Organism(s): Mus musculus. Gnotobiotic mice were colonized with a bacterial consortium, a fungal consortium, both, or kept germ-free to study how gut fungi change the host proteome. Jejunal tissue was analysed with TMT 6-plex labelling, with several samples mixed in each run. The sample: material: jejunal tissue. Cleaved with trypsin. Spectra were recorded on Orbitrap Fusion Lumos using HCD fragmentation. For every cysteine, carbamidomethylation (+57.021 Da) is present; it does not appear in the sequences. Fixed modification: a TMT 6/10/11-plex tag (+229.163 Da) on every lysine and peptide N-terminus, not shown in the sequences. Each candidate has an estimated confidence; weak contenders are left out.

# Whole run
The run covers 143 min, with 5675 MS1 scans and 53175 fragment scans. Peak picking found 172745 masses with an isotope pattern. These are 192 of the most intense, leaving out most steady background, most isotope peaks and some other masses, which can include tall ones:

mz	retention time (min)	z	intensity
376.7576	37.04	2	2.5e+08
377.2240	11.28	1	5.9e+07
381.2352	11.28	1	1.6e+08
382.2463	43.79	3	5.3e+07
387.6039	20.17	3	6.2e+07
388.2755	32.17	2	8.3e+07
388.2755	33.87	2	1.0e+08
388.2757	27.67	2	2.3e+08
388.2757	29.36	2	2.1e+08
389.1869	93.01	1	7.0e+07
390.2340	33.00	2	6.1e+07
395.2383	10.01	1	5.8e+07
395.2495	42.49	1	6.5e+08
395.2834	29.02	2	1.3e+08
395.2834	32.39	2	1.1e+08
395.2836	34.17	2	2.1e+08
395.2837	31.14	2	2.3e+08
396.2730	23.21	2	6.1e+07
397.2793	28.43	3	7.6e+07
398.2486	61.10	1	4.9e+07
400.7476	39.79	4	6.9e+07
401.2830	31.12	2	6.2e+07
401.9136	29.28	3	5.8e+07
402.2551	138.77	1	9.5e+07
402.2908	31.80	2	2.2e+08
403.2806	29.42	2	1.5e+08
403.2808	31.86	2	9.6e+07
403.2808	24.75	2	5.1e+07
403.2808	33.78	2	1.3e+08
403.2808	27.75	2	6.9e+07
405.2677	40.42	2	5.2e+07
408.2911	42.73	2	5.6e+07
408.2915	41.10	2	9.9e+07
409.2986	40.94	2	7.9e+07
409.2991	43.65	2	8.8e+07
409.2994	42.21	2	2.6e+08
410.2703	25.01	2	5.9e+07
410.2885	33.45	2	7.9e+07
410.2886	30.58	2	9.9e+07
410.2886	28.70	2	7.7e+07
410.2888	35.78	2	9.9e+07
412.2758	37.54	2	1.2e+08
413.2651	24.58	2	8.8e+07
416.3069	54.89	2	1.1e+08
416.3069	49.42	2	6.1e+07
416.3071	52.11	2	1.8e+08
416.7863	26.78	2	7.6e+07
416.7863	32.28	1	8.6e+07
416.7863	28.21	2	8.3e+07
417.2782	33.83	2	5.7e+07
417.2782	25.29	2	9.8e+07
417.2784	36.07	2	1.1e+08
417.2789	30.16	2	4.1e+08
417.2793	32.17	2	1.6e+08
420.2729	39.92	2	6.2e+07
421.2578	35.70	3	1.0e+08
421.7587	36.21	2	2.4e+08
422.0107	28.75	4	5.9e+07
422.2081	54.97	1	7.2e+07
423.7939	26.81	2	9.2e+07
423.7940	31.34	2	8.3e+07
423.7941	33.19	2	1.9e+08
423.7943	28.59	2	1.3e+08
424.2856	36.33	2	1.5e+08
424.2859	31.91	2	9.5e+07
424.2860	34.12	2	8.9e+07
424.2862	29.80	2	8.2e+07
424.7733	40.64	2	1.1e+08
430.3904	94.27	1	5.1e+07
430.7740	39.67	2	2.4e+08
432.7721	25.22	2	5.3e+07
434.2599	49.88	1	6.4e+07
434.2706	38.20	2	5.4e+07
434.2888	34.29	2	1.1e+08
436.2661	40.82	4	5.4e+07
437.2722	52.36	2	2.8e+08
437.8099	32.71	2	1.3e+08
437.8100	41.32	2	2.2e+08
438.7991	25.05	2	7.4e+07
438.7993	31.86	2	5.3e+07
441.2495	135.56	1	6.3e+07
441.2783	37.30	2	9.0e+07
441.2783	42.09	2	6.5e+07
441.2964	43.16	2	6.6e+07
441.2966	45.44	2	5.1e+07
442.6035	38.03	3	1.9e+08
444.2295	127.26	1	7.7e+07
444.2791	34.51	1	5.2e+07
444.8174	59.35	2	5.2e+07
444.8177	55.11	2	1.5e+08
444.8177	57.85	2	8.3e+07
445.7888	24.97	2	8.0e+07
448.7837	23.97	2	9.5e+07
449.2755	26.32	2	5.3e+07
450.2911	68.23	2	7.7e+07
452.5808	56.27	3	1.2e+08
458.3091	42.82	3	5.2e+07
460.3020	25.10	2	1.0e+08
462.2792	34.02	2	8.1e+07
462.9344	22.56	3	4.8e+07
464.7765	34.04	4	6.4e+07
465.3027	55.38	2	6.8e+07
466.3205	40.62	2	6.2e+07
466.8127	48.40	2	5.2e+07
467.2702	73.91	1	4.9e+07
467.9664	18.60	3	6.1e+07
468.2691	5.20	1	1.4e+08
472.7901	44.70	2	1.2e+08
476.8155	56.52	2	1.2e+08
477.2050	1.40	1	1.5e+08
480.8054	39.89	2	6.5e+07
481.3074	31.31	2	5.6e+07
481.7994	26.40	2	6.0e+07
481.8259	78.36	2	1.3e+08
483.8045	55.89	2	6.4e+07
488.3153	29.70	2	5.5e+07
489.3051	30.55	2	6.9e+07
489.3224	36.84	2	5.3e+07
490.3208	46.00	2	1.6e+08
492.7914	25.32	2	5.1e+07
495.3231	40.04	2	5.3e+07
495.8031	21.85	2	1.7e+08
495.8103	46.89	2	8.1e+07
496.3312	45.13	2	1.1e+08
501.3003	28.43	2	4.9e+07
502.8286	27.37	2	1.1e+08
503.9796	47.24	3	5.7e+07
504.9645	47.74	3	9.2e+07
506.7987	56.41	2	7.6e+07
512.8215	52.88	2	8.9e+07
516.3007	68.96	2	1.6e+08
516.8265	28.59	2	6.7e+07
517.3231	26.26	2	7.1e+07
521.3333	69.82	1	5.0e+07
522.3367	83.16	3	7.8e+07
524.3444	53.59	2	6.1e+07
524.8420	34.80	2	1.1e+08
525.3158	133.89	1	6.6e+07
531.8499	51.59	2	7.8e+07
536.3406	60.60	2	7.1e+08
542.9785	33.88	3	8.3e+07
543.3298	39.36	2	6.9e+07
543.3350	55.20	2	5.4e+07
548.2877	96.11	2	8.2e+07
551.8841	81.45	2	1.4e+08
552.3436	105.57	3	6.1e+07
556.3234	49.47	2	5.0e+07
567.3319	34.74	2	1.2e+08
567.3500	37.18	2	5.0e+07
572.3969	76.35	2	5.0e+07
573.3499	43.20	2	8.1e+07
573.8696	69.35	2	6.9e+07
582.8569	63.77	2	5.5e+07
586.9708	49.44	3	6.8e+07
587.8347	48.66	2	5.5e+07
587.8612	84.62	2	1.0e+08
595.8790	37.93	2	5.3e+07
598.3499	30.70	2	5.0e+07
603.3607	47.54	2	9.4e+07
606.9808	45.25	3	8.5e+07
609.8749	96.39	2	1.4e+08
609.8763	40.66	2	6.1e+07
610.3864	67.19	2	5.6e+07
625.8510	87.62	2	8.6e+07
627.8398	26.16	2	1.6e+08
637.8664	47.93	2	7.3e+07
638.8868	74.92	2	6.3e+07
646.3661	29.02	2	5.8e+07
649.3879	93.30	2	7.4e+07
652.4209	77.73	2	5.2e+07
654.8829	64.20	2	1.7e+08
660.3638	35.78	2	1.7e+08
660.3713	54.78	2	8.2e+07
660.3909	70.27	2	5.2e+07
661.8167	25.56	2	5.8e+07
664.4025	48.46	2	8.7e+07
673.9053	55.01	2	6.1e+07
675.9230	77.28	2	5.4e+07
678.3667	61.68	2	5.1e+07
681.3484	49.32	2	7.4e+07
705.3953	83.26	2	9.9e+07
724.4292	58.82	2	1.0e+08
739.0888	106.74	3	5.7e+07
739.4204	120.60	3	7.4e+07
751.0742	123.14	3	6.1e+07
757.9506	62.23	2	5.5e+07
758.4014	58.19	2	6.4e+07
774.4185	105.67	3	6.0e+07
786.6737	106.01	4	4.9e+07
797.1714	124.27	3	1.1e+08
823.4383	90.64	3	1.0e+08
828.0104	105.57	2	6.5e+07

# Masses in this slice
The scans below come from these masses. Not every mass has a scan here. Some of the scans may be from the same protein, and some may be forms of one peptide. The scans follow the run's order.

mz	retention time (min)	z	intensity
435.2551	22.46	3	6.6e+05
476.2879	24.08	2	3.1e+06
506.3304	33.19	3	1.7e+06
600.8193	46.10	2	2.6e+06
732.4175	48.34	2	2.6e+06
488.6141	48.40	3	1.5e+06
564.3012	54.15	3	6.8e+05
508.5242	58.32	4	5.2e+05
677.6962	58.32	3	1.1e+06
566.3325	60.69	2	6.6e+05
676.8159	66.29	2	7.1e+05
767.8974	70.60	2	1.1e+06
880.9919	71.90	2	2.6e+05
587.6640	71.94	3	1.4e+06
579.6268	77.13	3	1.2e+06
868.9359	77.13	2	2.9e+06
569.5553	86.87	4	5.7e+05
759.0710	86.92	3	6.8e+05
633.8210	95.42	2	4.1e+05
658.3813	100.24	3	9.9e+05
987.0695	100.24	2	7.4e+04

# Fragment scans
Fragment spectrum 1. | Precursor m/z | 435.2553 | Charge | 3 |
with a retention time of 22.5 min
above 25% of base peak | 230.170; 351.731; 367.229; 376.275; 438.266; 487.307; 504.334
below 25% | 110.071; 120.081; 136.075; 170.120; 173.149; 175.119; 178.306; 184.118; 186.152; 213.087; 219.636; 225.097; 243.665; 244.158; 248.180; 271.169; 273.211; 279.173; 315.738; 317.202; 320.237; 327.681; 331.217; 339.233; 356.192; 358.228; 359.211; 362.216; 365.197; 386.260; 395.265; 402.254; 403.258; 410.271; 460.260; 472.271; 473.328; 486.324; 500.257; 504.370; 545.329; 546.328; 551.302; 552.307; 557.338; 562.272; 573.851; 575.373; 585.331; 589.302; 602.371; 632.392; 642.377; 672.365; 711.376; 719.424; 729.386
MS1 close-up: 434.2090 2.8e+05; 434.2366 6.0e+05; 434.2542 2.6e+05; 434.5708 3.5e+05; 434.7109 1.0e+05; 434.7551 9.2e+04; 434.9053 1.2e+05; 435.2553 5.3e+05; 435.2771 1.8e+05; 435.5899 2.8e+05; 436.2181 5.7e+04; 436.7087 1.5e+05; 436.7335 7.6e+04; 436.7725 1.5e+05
Peptide call: HAFSGAQK, 99%
What each peak is: [(110.071, "imm. H"), (120.081, "imm. F"), (184.118, "b1^2"), (219.636, "b2^2"), (230.170, "tag ion"), (244.158, "y2-NH3^2"), (327.681, "b4-H2O^2"), (339.233, "a1"), (356.192, "b5-H2O^2"), (365.197, "b5^2"), (367.229, "b1"), (376.275, "y1"), (410.271, "a2"), (438.266, "b2"), (460.260, "y7-H2O^2"), (486.324, "y2-H2O"), (487.307, "y2-NH3"), (504.334, "y2"), (557.338, "a3"), (575.373, "y3"), (585.331, "b3"), (632.392, "y4"), (672.365, "b4"), (711.376, "b5-H2O"), (719.424, "y5"), (729.386, "b5")]

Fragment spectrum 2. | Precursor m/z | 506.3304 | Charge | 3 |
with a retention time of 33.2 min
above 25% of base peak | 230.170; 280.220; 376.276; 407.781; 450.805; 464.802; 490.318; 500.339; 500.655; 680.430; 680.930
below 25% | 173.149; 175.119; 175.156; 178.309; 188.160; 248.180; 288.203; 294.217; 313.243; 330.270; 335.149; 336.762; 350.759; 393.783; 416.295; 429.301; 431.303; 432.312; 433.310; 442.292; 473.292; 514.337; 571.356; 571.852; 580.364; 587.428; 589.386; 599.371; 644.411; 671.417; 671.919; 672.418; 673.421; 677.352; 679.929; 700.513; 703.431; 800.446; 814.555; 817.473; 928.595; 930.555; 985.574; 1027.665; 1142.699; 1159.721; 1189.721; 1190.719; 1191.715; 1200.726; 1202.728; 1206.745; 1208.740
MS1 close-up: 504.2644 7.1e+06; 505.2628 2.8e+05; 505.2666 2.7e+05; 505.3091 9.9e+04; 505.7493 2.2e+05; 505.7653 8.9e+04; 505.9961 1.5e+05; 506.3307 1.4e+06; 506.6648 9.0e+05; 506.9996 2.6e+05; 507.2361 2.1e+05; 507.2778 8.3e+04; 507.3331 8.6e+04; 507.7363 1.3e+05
Peptide call: KINNVNK, 99%
What each peak is: [(230.170, "tag ion"), (294.217, "b1^2"), (350.759, "b2^2"), (376.276, "y1"), (407.781, "b3^2"), (464.802, "b4^2"), (473.292, "y2-NH3"), (490.318, "y2"), (500.655, "precursor-NH3^3"), (514.337, "b5^2"), (571.356, "b6^2"), (587.428, "b1"), (589.386, "y3"), (700.513, "b2"), (703.431, "y4"), (800.446, "y5-NH3"), (814.555, "b3"), (817.473, "y5"), (928.595, "b4"), (930.555, "y6"), (1027.665, "b5")]

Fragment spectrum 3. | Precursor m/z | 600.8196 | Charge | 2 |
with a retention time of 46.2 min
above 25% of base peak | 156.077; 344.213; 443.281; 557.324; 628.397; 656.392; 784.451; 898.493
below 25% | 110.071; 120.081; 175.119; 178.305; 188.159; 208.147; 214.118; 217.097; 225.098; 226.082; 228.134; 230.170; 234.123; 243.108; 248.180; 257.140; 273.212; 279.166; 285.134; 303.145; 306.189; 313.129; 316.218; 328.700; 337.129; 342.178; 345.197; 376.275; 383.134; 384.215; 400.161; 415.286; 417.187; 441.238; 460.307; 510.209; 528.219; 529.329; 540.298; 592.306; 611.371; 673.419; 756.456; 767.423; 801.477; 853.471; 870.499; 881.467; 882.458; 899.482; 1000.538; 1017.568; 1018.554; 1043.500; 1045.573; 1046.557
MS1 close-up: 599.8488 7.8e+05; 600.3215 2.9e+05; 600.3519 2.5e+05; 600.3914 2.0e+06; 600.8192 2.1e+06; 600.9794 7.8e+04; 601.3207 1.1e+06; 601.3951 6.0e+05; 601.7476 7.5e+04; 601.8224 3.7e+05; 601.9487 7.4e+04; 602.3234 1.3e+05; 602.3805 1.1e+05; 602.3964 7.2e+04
Peptide call: NVNVQNFH, 99%
What each peak is: [(110.071, "imm. H"), (120.081, "imm. F"), (156.077, "y1"), (214.118, "int(VN)"), (228.134, "int(VQ)"), (230.170, "tag ion"), (243.108, "int(QN)"), (285.134, "y2-H2O"), (303.145, "y2"), (316.218, "a1"), (342.178, "int(NVQ)"), (344.213, "b1"), (400.161, "y3-NH3"), (415.286, "a2"), (417.187, "y3"), (443.281, "b2"), (528.219, "y4-NH3"), (529.329, "a3"), (540.298, "b3-NH3"), (557.324, "b3"), (592.306, "precursor-NH3^2"), (628.397, "a4"), (656.392, "b4"), (756.456, "a5"), (767.423, "b5-NH3"), (784.451, "b5"), (870.499, "a6"), (881.467, "b6-NH3"), (898.493, "b6")]

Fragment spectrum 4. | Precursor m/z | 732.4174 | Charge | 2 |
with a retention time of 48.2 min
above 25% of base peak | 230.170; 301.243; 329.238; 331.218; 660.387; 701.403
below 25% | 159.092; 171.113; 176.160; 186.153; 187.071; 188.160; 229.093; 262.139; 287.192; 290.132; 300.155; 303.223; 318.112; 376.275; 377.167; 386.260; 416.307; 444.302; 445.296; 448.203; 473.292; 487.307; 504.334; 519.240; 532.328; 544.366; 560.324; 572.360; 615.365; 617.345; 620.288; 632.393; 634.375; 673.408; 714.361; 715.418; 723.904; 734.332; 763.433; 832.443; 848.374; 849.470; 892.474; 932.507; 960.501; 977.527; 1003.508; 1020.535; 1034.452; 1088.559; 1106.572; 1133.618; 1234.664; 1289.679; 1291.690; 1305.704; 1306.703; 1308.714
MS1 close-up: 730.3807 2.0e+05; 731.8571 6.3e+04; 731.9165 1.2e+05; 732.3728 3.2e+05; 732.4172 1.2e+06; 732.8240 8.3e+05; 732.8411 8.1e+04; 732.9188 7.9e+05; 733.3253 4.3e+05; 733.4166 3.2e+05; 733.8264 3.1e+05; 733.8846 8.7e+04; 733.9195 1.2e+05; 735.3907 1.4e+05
Peptide call: TIQEMQQK, 99%
What each peak is: [(230.170, "tag ion"), (303.223, "a1"), (331.218, "b1"), (376.275, "y1"), (416.307, "a2"), (444.302, "b2"), (487.307, "y2-NH3"), (504.334, "y2"), (544.366, "a3"), (572.360, "b3"), (615.365, "y3-NH3"), (632.393, "y3"), (673.408, "a4"), (701.403, "b4"), (723.904, "precursor-NH3^2"), (763.433, "y4"), (832.443, "b5"), (892.474, "y5"), (932.507, "a6"), (960.501, "b6"), (1003.508, "y6-NH3"), (1020.535, "y6"), (1088.559, "b7"), (1133.618, "y7")]

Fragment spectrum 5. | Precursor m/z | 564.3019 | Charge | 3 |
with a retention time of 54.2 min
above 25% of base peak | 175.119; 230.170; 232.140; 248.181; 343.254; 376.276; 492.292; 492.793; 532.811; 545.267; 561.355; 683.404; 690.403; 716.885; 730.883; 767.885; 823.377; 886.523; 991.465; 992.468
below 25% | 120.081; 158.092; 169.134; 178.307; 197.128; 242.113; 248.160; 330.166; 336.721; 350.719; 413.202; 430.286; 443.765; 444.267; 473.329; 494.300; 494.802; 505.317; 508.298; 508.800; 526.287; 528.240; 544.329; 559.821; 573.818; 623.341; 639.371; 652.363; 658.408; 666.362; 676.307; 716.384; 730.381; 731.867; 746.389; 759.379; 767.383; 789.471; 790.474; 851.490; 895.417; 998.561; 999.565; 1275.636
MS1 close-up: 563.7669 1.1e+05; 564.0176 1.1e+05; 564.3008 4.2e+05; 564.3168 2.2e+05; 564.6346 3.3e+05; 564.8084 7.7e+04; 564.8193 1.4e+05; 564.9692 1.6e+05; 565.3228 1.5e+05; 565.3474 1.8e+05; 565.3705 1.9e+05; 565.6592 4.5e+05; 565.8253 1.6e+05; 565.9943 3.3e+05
Peptide call: LSNRPAFMPSEGR, 99%
What each peak is: [(120.081, "imm. F"), (158.092, "y1-NH3"), (175.119, "y1"), (230.170, "tag ion"), (232.140, "y2"), (343.254, "b1"), (350.719, "b4^2"), (430.286, "b2"), (508.298, "b7^2"), (528.240, "y5-NH3"), (544.329, "b3"), (545.267, "y5"), (573.818, "b8^2"), (676.307, "y6"), (683.404, "b4-NH3"), (730.381, "b11^2"), (823.377, "y7"), (851.490, "b6-NH3"), (991.465, "y9"), (998.561, "b7-NH3"), (999.565, "b7-NH3 13C")]

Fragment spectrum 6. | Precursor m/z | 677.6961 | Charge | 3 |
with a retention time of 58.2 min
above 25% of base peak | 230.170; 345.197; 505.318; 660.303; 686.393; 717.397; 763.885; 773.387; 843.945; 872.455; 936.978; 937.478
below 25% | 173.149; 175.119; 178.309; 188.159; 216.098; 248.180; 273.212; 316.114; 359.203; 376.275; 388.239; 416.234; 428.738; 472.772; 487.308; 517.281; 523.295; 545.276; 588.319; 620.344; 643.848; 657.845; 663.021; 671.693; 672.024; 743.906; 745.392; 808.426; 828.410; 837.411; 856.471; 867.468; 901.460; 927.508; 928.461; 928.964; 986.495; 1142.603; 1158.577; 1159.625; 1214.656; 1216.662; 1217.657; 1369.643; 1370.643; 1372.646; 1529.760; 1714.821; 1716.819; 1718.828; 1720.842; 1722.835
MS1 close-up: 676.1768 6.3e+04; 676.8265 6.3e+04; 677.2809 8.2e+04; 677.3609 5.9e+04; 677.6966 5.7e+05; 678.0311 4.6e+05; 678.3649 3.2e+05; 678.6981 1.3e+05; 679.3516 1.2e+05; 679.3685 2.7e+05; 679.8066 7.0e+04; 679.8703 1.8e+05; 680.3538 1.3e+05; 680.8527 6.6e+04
Peptide call: DAEDIVNTARPDEK, 99%
What each peak is: [(216.098, "int(NT)"), (230.170, "tag ion"), (316.114, "int(AED)"), (345.197, "b1"), (359.203, "y4^2"), (376.275, "y1"), (388.239, "a2"), (416.234, "b2"), (428.738, "y5-NH3^2"), (472.772, "y6^2"), (487.308, "y2-H2O"), (505.318, "y2"), (517.281, "a3"), (523.295, "y7^2"), (545.276, "b3"), (620.344, "y3"), (657.845, "b10^2"), (660.303, "b4"), (671.693, "precursor-H2O^3"), (672.024, "precursor-NH3^3"), (686.393, "y10^2"), (717.397, "y4"), (743.906, "y11^2"), (745.392, "a5"), (763.885, "b12^2"), (773.387, "b5"), (808.426, "y12^2"), (828.410, "b13^2"), (843.945, "y13^2"), (856.471, "y5-NH3"), (872.455, "b6"), (927.508, "y6-NH3"), (986.495, "b7"), (1142.603, "y8-NH3"), (1158.577, "b9"), (1159.625, "y8")]

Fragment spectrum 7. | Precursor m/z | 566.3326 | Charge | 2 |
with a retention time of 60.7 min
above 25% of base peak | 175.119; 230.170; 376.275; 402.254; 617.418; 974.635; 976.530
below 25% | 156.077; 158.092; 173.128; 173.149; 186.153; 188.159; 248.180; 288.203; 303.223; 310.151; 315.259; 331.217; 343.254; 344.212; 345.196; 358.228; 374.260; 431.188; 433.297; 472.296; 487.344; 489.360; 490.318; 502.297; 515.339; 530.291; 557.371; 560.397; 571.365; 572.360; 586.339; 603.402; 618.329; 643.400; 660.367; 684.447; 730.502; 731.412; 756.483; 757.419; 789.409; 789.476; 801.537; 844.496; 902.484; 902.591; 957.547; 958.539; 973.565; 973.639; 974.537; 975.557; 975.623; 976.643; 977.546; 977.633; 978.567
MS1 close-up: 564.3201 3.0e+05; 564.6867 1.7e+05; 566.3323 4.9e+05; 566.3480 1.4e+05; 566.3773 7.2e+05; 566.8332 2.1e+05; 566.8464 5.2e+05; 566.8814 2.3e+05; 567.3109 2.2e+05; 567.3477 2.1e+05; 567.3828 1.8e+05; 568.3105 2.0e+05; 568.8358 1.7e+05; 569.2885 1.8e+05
Peptide call: LEVLSGER, 50%; else LEVISGER, 50%
What each peak is (top candidate): [(158.092, "y1-NH3"), (175.119, "y1"), (230.170, "tag ion"), (315.259, "a1"), (343.254, "b1"), (431.188, "y4-NH3"), (472.296, "b2"), (571.365, "b3"), (660.367, "y6"), (684.447, "b4"), (789.409, "y7"), (957.547, "b7")]

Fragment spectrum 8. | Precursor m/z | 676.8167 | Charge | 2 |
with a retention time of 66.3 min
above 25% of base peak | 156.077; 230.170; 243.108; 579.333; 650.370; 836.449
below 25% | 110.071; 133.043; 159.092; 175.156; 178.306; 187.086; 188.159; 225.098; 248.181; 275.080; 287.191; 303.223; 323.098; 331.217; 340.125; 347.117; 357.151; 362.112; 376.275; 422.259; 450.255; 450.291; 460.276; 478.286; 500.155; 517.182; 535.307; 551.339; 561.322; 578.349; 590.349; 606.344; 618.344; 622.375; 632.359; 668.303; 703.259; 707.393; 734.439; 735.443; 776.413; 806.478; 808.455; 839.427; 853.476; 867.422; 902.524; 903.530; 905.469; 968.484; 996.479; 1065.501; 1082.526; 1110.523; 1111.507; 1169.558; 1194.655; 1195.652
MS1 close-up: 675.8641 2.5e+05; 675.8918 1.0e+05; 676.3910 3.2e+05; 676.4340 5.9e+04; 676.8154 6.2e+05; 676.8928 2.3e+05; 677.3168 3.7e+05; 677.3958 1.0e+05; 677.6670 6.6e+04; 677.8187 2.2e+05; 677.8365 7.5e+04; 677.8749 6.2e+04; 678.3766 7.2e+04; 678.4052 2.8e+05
Peptide call: TFTAWCNSH, 99%
What each peak is: [(110.071, "imm. H"), (133.043, "imm. C(cam)"), (156.077, "y1"), (159.092, "imm. W"), (225.098, "y2-H2O"), (230.170, "tag ion"), (243.108, "y2"), (275.080, "int(CN)"), (303.223, "a1"), (331.217, "b1"), (340.125, "y3-NH3"), (347.117, "int(WC)"), (357.151, "y3"), (362.112, "int(CNS)"), (450.291, "a2"), (460.276, "b2-H2O"), (478.286, "b2"), (500.155, "y4-NH3"), (517.182, "y4"), (551.339, "a3"), (561.322, "b3-H2O"), (579.333, "b3"), (622.375, "a4"), (632.359, "b4-H2O"), (650.370, "b4"), (668.303, "precursor-NH3^2"), (703.259, "y5"), (808.455, "a5"), (836.449, "b5"), (968.484, "a6"), (996.479, "b6"), (1082.526, "a7"), (1110.523, "b7")]

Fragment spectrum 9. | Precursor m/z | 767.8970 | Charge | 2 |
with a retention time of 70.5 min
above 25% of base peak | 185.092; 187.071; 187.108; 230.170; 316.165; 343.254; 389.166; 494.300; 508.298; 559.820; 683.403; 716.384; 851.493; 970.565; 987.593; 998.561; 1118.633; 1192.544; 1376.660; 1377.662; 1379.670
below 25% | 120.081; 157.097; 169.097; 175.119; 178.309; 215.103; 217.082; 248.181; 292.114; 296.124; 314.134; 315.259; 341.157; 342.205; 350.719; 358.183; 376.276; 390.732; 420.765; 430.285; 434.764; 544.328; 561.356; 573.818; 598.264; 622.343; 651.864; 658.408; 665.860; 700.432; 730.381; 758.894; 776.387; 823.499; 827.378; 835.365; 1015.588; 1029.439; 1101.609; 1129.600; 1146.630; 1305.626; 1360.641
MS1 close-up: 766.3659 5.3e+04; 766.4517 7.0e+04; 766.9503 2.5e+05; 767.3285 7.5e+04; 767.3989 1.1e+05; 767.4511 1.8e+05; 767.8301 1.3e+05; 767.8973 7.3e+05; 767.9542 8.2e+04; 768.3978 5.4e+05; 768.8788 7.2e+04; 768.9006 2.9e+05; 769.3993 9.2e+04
Compared with scan 5, the neutral mass is about 156.10 Da lighter. Shared peaks include scan 5's b1, b2, b3, b7^2, b8^2 and b11^2. Shifted by that mass: that scan's y5 to 389.166 (y4 here), y9 to 835.365 (y8 here).
Peptide call: LSNRPAFMPSEG, 75%; else ISNRPAFMPSEG, 20%
What each peak is (top candidate): [(120.081, "imm. F"), (187.071, "y2-H2O"), (230.170, "tag ion"), (292.114, "y3"), (296.124, "int(PSE-H2O)"), (314.134, "int(PSE)"), (315.259, "a1"), (316.165, "int(PAF)"), (343.254, "b1"), (358.183, "int(SNR)"), (389.166, "y4"), (430.285, "b2"), (434.764, "b6^2"), (508.298, "b7^2"), (544.328, "b3"), (573.818, "b8^2"), (622.343, "b9^2"), (665.860, "b10^2"), (683.403, "b4-NH3"), (700.432, "b4"), (730.381, "b11^2"), (758.894, "precursor-H2O^2"), (835.365, "y8"), (851.493, "b6-NH3"), (987.593, "a7"), (998.561, "b7-NH3"), (1015.588, "b7"), (1118.633, "a8"), (1129.600, "b8-NH3"), (1146.630, "b8"), (1192.544, "y11")]

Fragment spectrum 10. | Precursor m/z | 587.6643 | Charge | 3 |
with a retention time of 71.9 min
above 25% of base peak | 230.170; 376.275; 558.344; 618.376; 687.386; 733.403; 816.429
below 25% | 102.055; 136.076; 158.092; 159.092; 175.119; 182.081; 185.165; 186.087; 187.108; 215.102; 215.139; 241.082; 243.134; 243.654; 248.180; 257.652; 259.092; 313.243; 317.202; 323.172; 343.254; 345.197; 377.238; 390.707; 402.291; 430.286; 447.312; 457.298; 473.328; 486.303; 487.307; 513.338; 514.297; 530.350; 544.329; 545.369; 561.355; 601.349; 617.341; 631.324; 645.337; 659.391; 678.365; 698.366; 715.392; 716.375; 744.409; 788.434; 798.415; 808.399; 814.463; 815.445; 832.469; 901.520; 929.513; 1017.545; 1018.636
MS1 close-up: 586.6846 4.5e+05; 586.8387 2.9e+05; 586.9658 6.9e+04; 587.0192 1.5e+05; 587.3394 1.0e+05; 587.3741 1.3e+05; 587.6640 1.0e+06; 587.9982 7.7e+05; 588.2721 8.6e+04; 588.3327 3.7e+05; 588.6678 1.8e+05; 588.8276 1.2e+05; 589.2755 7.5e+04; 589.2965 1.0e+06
Peptide call: SIGAEEIVDGNAK, 99%
What each peak is: [(102.055, "imm. E"), (158.092, "int(NA-CO)"), (186.087, "int(NA)"), (187.108, "int(VD-CO)"), (215.102, "int(VD)"), (215.139, "int(EI-CO)"), (230.170, "tag ion"), (241.082, "int(EE-H2O)"), (243.134, "int(EI)"), (259.092, "int(EE)"), (317.202, "b1"), (376.275, "y1"), (402.291, "a2"), (430.286, "b2"), (447.312, "y2"), (487.307, "b3"), (530.350, "a4"), (544.329, "y3-NH3"), (558.344, "b4"), (561.355, "y3"), (601.349, "y4-NH3"), (618.376, "y4"), (659.391, "a5"), (687.386, "b5"), (715.392, "y5-H2O"), (716.375, "y5-NH3"), (733.403, "y5"), (788.434, "a6"), (798.415, "b6-H2O"), (814.463, "y6-H2O"), (815.445, "y6-NH3"), (816.429, "b6"), (832.469, "y6"), (901.520, "a7"), (929.513, "b7")]

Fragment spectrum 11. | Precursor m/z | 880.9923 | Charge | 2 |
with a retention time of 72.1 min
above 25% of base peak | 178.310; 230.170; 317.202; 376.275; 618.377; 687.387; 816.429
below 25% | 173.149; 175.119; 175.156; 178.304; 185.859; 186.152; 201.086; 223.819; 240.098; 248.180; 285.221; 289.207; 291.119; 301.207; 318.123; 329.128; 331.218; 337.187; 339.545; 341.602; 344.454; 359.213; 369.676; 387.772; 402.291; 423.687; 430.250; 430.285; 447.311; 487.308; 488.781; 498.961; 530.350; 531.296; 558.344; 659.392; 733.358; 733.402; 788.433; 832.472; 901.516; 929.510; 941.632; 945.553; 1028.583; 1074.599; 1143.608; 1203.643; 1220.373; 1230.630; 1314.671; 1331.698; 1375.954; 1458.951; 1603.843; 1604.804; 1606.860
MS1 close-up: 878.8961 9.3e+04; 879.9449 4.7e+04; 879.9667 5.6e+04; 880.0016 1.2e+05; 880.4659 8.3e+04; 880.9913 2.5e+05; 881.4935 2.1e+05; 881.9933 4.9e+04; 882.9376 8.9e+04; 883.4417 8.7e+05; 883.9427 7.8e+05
Same neutral mass as scan 10, at another charge and at about the same time. Recurring here: that scan's b5, b6, b7, y1, y2, y4, y5 and y6.
Peptide call: SIGAEEIVDGNAK, 99%
What each peak is: [(201.086, "int(AE)"), (230.170, "tag ion"), (289.207, "a1"), (317.202, "b1"), (376.275, "y1"), (402.291, "a2"), (430.285, "b2"), (447.311, "y2"), (487.308, "b3"), (530.350, "a4"), (558.344, "b4"), (618.377, "y4"), (659.392, "a5"), (687.387, "b5"), (733.402, "y5"), (788.433, "a6"), (816.429, "b6"), (832.472, "y6"), (901.516, "a7"), (929.510, "b7"), (945.553, "y7"), (1028.583, "b8"), (1074.599, "y8"), (1143.608, "b9"), (1203.643, "y9"), (1314.671, "b11"), (1331.698, "y11")]

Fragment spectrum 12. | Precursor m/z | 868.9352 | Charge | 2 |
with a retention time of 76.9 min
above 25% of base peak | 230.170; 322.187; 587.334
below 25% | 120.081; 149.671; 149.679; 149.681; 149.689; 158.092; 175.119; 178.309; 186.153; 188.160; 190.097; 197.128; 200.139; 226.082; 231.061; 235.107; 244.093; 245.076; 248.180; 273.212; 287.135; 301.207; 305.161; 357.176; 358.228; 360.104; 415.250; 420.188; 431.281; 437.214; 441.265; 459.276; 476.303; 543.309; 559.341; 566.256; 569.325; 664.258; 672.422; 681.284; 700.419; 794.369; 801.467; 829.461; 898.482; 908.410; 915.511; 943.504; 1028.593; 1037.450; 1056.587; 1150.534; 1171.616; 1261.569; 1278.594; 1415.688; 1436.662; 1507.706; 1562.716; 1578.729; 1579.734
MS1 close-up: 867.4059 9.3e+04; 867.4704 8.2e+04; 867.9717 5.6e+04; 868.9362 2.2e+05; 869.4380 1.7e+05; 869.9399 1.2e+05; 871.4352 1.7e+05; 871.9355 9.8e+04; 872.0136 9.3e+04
Peptide call: AGTQIENIDEDFR, 99%
What each peak is: [(120.081, "imm. F"), (158.092, "y1-NH3"), (175.119, "y1"), (226.082, "int(EN-H2O)"), (230.170, "tag ion"), (244.093, "int(EN)"), (245.076, "int(DE)"), (273.212, "a1"), (287.135, "int(GTQ)"), (301.207, "b1"), (305.161, "y2-NH3"), (322.187, "y2"), (357.176, "int(IEN)"), (358.228, "b2"), (360.104, "int(DED)"), (420.188, "y3-NH3"), (431.281, "a3"), (437.214, "y3"), (441.265, "b3-H2O"), (459.276, "b3"), (559.341, "a4"), (566.256, "y4"), (569.325, "b4-H2O"), (587.334, "b4"), (664.258, "y5-NH3"), (672.422, "a5"), (681.284, "y5"), (700.419, "b5"), (794.369, "y6"), (801.467, "a6"), (829.461, "b6"), (908.410, "y7"), (915.511, "a7"), (943.504, "b7"), (1028.593, "a8"), (1037.450, "y8"), (1056.587, "b8"), (1150.534, "y9"), (1171.616, "b9"), (1261.569, "y10-NH3"), (1278.594, "y10"), (1415.688, "b11"), (1436.662, "y12")]

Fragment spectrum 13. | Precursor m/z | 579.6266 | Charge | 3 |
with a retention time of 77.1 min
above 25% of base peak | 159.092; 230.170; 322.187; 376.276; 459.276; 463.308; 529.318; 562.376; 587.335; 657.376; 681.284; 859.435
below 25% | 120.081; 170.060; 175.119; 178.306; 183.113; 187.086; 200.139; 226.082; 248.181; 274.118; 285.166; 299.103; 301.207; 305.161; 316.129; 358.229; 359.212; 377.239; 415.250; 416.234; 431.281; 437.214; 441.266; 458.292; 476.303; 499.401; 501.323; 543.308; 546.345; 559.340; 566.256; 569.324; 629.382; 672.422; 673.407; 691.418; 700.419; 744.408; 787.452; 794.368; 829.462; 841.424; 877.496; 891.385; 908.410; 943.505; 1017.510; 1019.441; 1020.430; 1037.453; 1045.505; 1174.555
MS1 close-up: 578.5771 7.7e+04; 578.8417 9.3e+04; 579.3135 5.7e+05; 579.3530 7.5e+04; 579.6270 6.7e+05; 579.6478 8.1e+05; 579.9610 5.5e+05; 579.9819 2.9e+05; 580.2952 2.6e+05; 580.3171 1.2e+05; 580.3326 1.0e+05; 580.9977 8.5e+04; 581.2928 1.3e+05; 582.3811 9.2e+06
The same neutral mass as scan 12, in a different charge state and at about the same time. Shared peaks include scan 12's y1, y2, y3, y4, y5, y6, y7 and y8.
Peptide call: AGTQIENIDEDFR, 99%
What each peak is: [(120.081, "imm. F"), (175.119, "y1"), (230.170, "tag ion"), (301.207, "b1"), (305.161, "y2-NH3"), (322.187, "y2"), (358.229, "b2"), (431.281, "a3"), (437.214, "y3"), (441.266, "b3-H2O"), (459.276, "b3"), (559.340, "a4"), (566.256, "y4"), (569.324, "b4-H2O"), (587.335, "b4"), (672.422, "a5"), (681.284, "y5"), (700.419, "b5"), (794.368, "y6"), (829.462, "b6"), (891.385, "y7-NH3"), (908.410, "y7"), (943.505, "b7"), (1019.441, "y8-H2O"), (1020.430, "y8-NH3"), (1037.453, "y8")]
Likely co-fragmented peptide: EGLQSDWEVSK (3+), giving y1 376.276, b2 416.234, y2 463.308, b3 529.318, y3 562.376, b4 657.376, y4 691.418, b5 744.408, b6 859.435, y5 877.496, b8 1174.555

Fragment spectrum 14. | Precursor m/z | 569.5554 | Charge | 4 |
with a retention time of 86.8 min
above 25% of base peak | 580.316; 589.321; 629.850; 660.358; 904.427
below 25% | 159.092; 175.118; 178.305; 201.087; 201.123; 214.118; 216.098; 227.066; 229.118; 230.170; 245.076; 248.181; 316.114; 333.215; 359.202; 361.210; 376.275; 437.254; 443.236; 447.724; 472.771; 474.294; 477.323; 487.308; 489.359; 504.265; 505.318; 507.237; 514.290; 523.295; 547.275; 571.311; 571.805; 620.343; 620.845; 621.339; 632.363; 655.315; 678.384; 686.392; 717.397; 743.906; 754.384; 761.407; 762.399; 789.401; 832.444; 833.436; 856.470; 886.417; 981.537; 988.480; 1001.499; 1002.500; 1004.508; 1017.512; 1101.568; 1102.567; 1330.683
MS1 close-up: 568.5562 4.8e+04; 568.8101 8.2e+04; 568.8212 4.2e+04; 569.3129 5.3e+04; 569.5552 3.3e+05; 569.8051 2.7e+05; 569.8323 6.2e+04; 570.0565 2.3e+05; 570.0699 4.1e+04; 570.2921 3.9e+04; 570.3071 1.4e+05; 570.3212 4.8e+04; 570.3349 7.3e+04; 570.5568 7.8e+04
Against scan 6, the neutral mass is about 244.13 Da heavier. Recurring here: scan 6's y2, y3, y4, y4^2, y6^2, y7^2, y10^2 and y11^2. Shifted by that mass: that scan's b1 to 589.321 (b3 here), b2 to 660.358 (b4 here), b3 to 789.401 (b5 here), b4 to 904.427 (b6 here), b5 to 1017.512 (b7 here).
Peptide call: MLDAEDIVNTARPDEK, 99%
What each peak is: [(201.087, "int(AE)"), (201.123, "int(LD-CO)"), (214.118, "int(VN)"), (216.098, "int(NT)"), (227.066, "int(ED-H2O)"), (229.118, "int(LD)"), (230.170, "tag ion"), (245.076, "int(ED)"), (316.114, "int(DAE)"), (333.215, "a1"), (359.202, "y4^2"), (361.210, "b1"), (376.275, "y1"), (437.254, "y5^2"), (443.236, "int(NTAR)"), (472.771, "y6^2"), (474.294, "b2"), (487.308, "y2-H2O"), (505.318, "y2"), (514.290, "y7-H2O^2"), (523.295, "y7^2"), (571.311, "b3-H2O"), (571.805, "y8-NH3^2"), (580.316, "y8^2"), (589.321, "b3"), (620.343, "y3"), (620.845, "y9-H2O^2"), (621.339, "y9-NH3^2"), (629.850, "y9^2"), (632.363, "a4"), (660.358, "b4"), (686.392, "y10^2"), (717.397, "y4"), (743.906, "y11^2"), (761.407, "a5"), (789.401, "b5"), (856.470, "y5-NH3"), (886.417, "b6-H2O"), (904.427, "b6"), (1017.512, "b7")]

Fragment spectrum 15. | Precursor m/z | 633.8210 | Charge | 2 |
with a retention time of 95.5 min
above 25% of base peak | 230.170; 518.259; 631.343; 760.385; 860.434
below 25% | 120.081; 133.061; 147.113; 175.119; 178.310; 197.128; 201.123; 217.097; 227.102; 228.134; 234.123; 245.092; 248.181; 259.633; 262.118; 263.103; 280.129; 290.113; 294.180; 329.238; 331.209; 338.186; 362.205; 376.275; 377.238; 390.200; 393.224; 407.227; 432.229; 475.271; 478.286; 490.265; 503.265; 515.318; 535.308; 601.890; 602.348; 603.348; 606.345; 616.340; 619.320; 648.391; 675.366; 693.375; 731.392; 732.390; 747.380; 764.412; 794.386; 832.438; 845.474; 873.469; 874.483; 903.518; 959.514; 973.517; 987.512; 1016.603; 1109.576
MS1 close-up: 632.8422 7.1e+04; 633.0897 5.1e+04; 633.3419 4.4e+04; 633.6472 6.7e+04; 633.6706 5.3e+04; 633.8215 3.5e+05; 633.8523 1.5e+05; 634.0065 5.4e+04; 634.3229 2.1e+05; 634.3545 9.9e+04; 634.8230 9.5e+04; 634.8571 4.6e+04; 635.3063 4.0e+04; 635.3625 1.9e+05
Peptide call: CQLEINFN, 99%
What each peak is: [(120.081, "imm. F"), (133.061, "y1"), (228.134, "int(IN)"), (230.170, "tag ion"), (262.118, "y2-H2O"), (263.103, "y2-NH3"), (280.129, "y2"), (362.205, "a1"), (390.200, "b1"), (490.265, "a2"), (518.259, "b2"), (603.348, "a3"), (631.343, "b3"), (732.390, "a4"), (760.385, "b4"), (845.474, "a5"), (873.469, "b5"), (959.514, "a6"), (987.512, "b6")]

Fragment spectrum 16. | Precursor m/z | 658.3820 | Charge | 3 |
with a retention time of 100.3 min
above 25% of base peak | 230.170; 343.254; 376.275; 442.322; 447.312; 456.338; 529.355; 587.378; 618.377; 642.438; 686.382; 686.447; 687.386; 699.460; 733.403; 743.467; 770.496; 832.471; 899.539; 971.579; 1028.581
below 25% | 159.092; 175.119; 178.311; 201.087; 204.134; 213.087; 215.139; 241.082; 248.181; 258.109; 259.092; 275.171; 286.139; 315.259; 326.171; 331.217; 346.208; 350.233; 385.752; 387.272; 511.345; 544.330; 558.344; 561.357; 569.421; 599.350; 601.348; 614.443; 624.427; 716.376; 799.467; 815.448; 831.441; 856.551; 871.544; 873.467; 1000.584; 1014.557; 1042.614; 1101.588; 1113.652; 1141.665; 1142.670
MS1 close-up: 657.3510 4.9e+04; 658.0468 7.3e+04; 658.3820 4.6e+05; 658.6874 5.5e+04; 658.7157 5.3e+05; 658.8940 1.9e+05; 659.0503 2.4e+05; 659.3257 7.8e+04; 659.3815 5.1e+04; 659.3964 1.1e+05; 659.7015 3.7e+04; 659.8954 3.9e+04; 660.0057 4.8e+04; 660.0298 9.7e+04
Compared with scan 10, the neutral mass is about 212.15 Da heavier. The peaks in common include that scan's y1, y2, y3, y4, y5 and y6. Moved by the same mass: that scan's b1 to 529.355 (b3 here), b2 to 642.438 (b4 here), b3 to 699.460 (b5 here), b4 to 770.496 (b6 here), b5 to 899.539 (b7 here).
Peptide call: LVSIGAEEIVDGNAK, 99%
What each peak is: [(201.087, "int(AE)"), (230.170, "tag ion"), (241.082, "int(EE-H2O)"), (258.109, "int(GAE)"), (259.092, "int(EE)"), (315.259, "a1"), (343.254, "b1"), (376.275, "y1"), (442.322, "b2"), (447.312, "y2"), (511.345, "b3-H2O"), (529.355, "b3"), (544.330, "y3-NH3"), (561.357, "y3"), (601.348, "y4-NH3"), (614.443, "a4"), (618.377, "y4"), (624.427, "b4-H2O"), (642.438, "b4"), (699.460, "b5"), (716.376, "y5-NH3"), (733.403, "y5"), (770.496, "b6"), (815.448, "y6-NH3"), (832.471, "y6"), (871.544, "a7"), (899.539, "b7"), (1000.584, "a8"), (1028.581, "b8"), (1141.665, "b9"), (1142.670, "b9 13C")]

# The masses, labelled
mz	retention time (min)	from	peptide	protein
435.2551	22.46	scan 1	HAFSGAQK	Actn4 (or a close relative)
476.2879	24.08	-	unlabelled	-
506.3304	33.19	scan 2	KINNVNK	Actn4
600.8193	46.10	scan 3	NVNVQNFH	Actn4 (or a close relative)
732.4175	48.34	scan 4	TIQEMQQK	Actn4
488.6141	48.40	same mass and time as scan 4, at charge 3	TIQEMQQK	Actn4
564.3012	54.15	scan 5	LSNRPAFMPSEGR	Actn4 (or a close relative)
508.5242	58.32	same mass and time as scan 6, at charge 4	DAEDIVNTARPDEK	Actn4
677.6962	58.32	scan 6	DAEDIVNTARPDEK	Actn4
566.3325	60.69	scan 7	LEVLSGER (I or L uncertain)	Actn4 (or a close relative)
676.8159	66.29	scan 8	TFTAWCNSH	Actn4 (or a close relative)
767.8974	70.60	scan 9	LSNRPAFMPSEG (I or L uncertain)	Actn4 (or a close relative)
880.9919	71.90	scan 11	SIGAEEIVDGNAK	Actn4
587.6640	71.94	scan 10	SIGAEEIVDGNAK	Actn4
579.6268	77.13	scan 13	AGTQIENIDEDFR	Actn4
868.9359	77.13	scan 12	AGTQIENIDEDFR	Actn4
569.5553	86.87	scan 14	MLDAEDIVNTARPDEK	Actn4
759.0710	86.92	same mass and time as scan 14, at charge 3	MLDAEDIVNTARPDEK	Actn4
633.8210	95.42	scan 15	CQLEINFN	Actn4 (or a close relative)
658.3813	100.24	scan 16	LVSIGAEEIVDGNAK	Actn4
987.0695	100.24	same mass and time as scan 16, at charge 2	LVSIGAEEIVDGNAK	Actn4

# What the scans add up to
- Scans 1, 2, 3, 4, 5, 6, 7, 8, 9, 10, 11, 12, 13, 14, 15 and 16: 14 peptides of Alpha-actinin-4 (Actn4, P57780). These scans cover residues 56-64, 68-80, 89-96, 109-115, 127-141, 183-190, 241-256, 267-274, 325-332, 352-359 and 367-379 of its 912 residues. 7 of the peptides could also come from a close relative.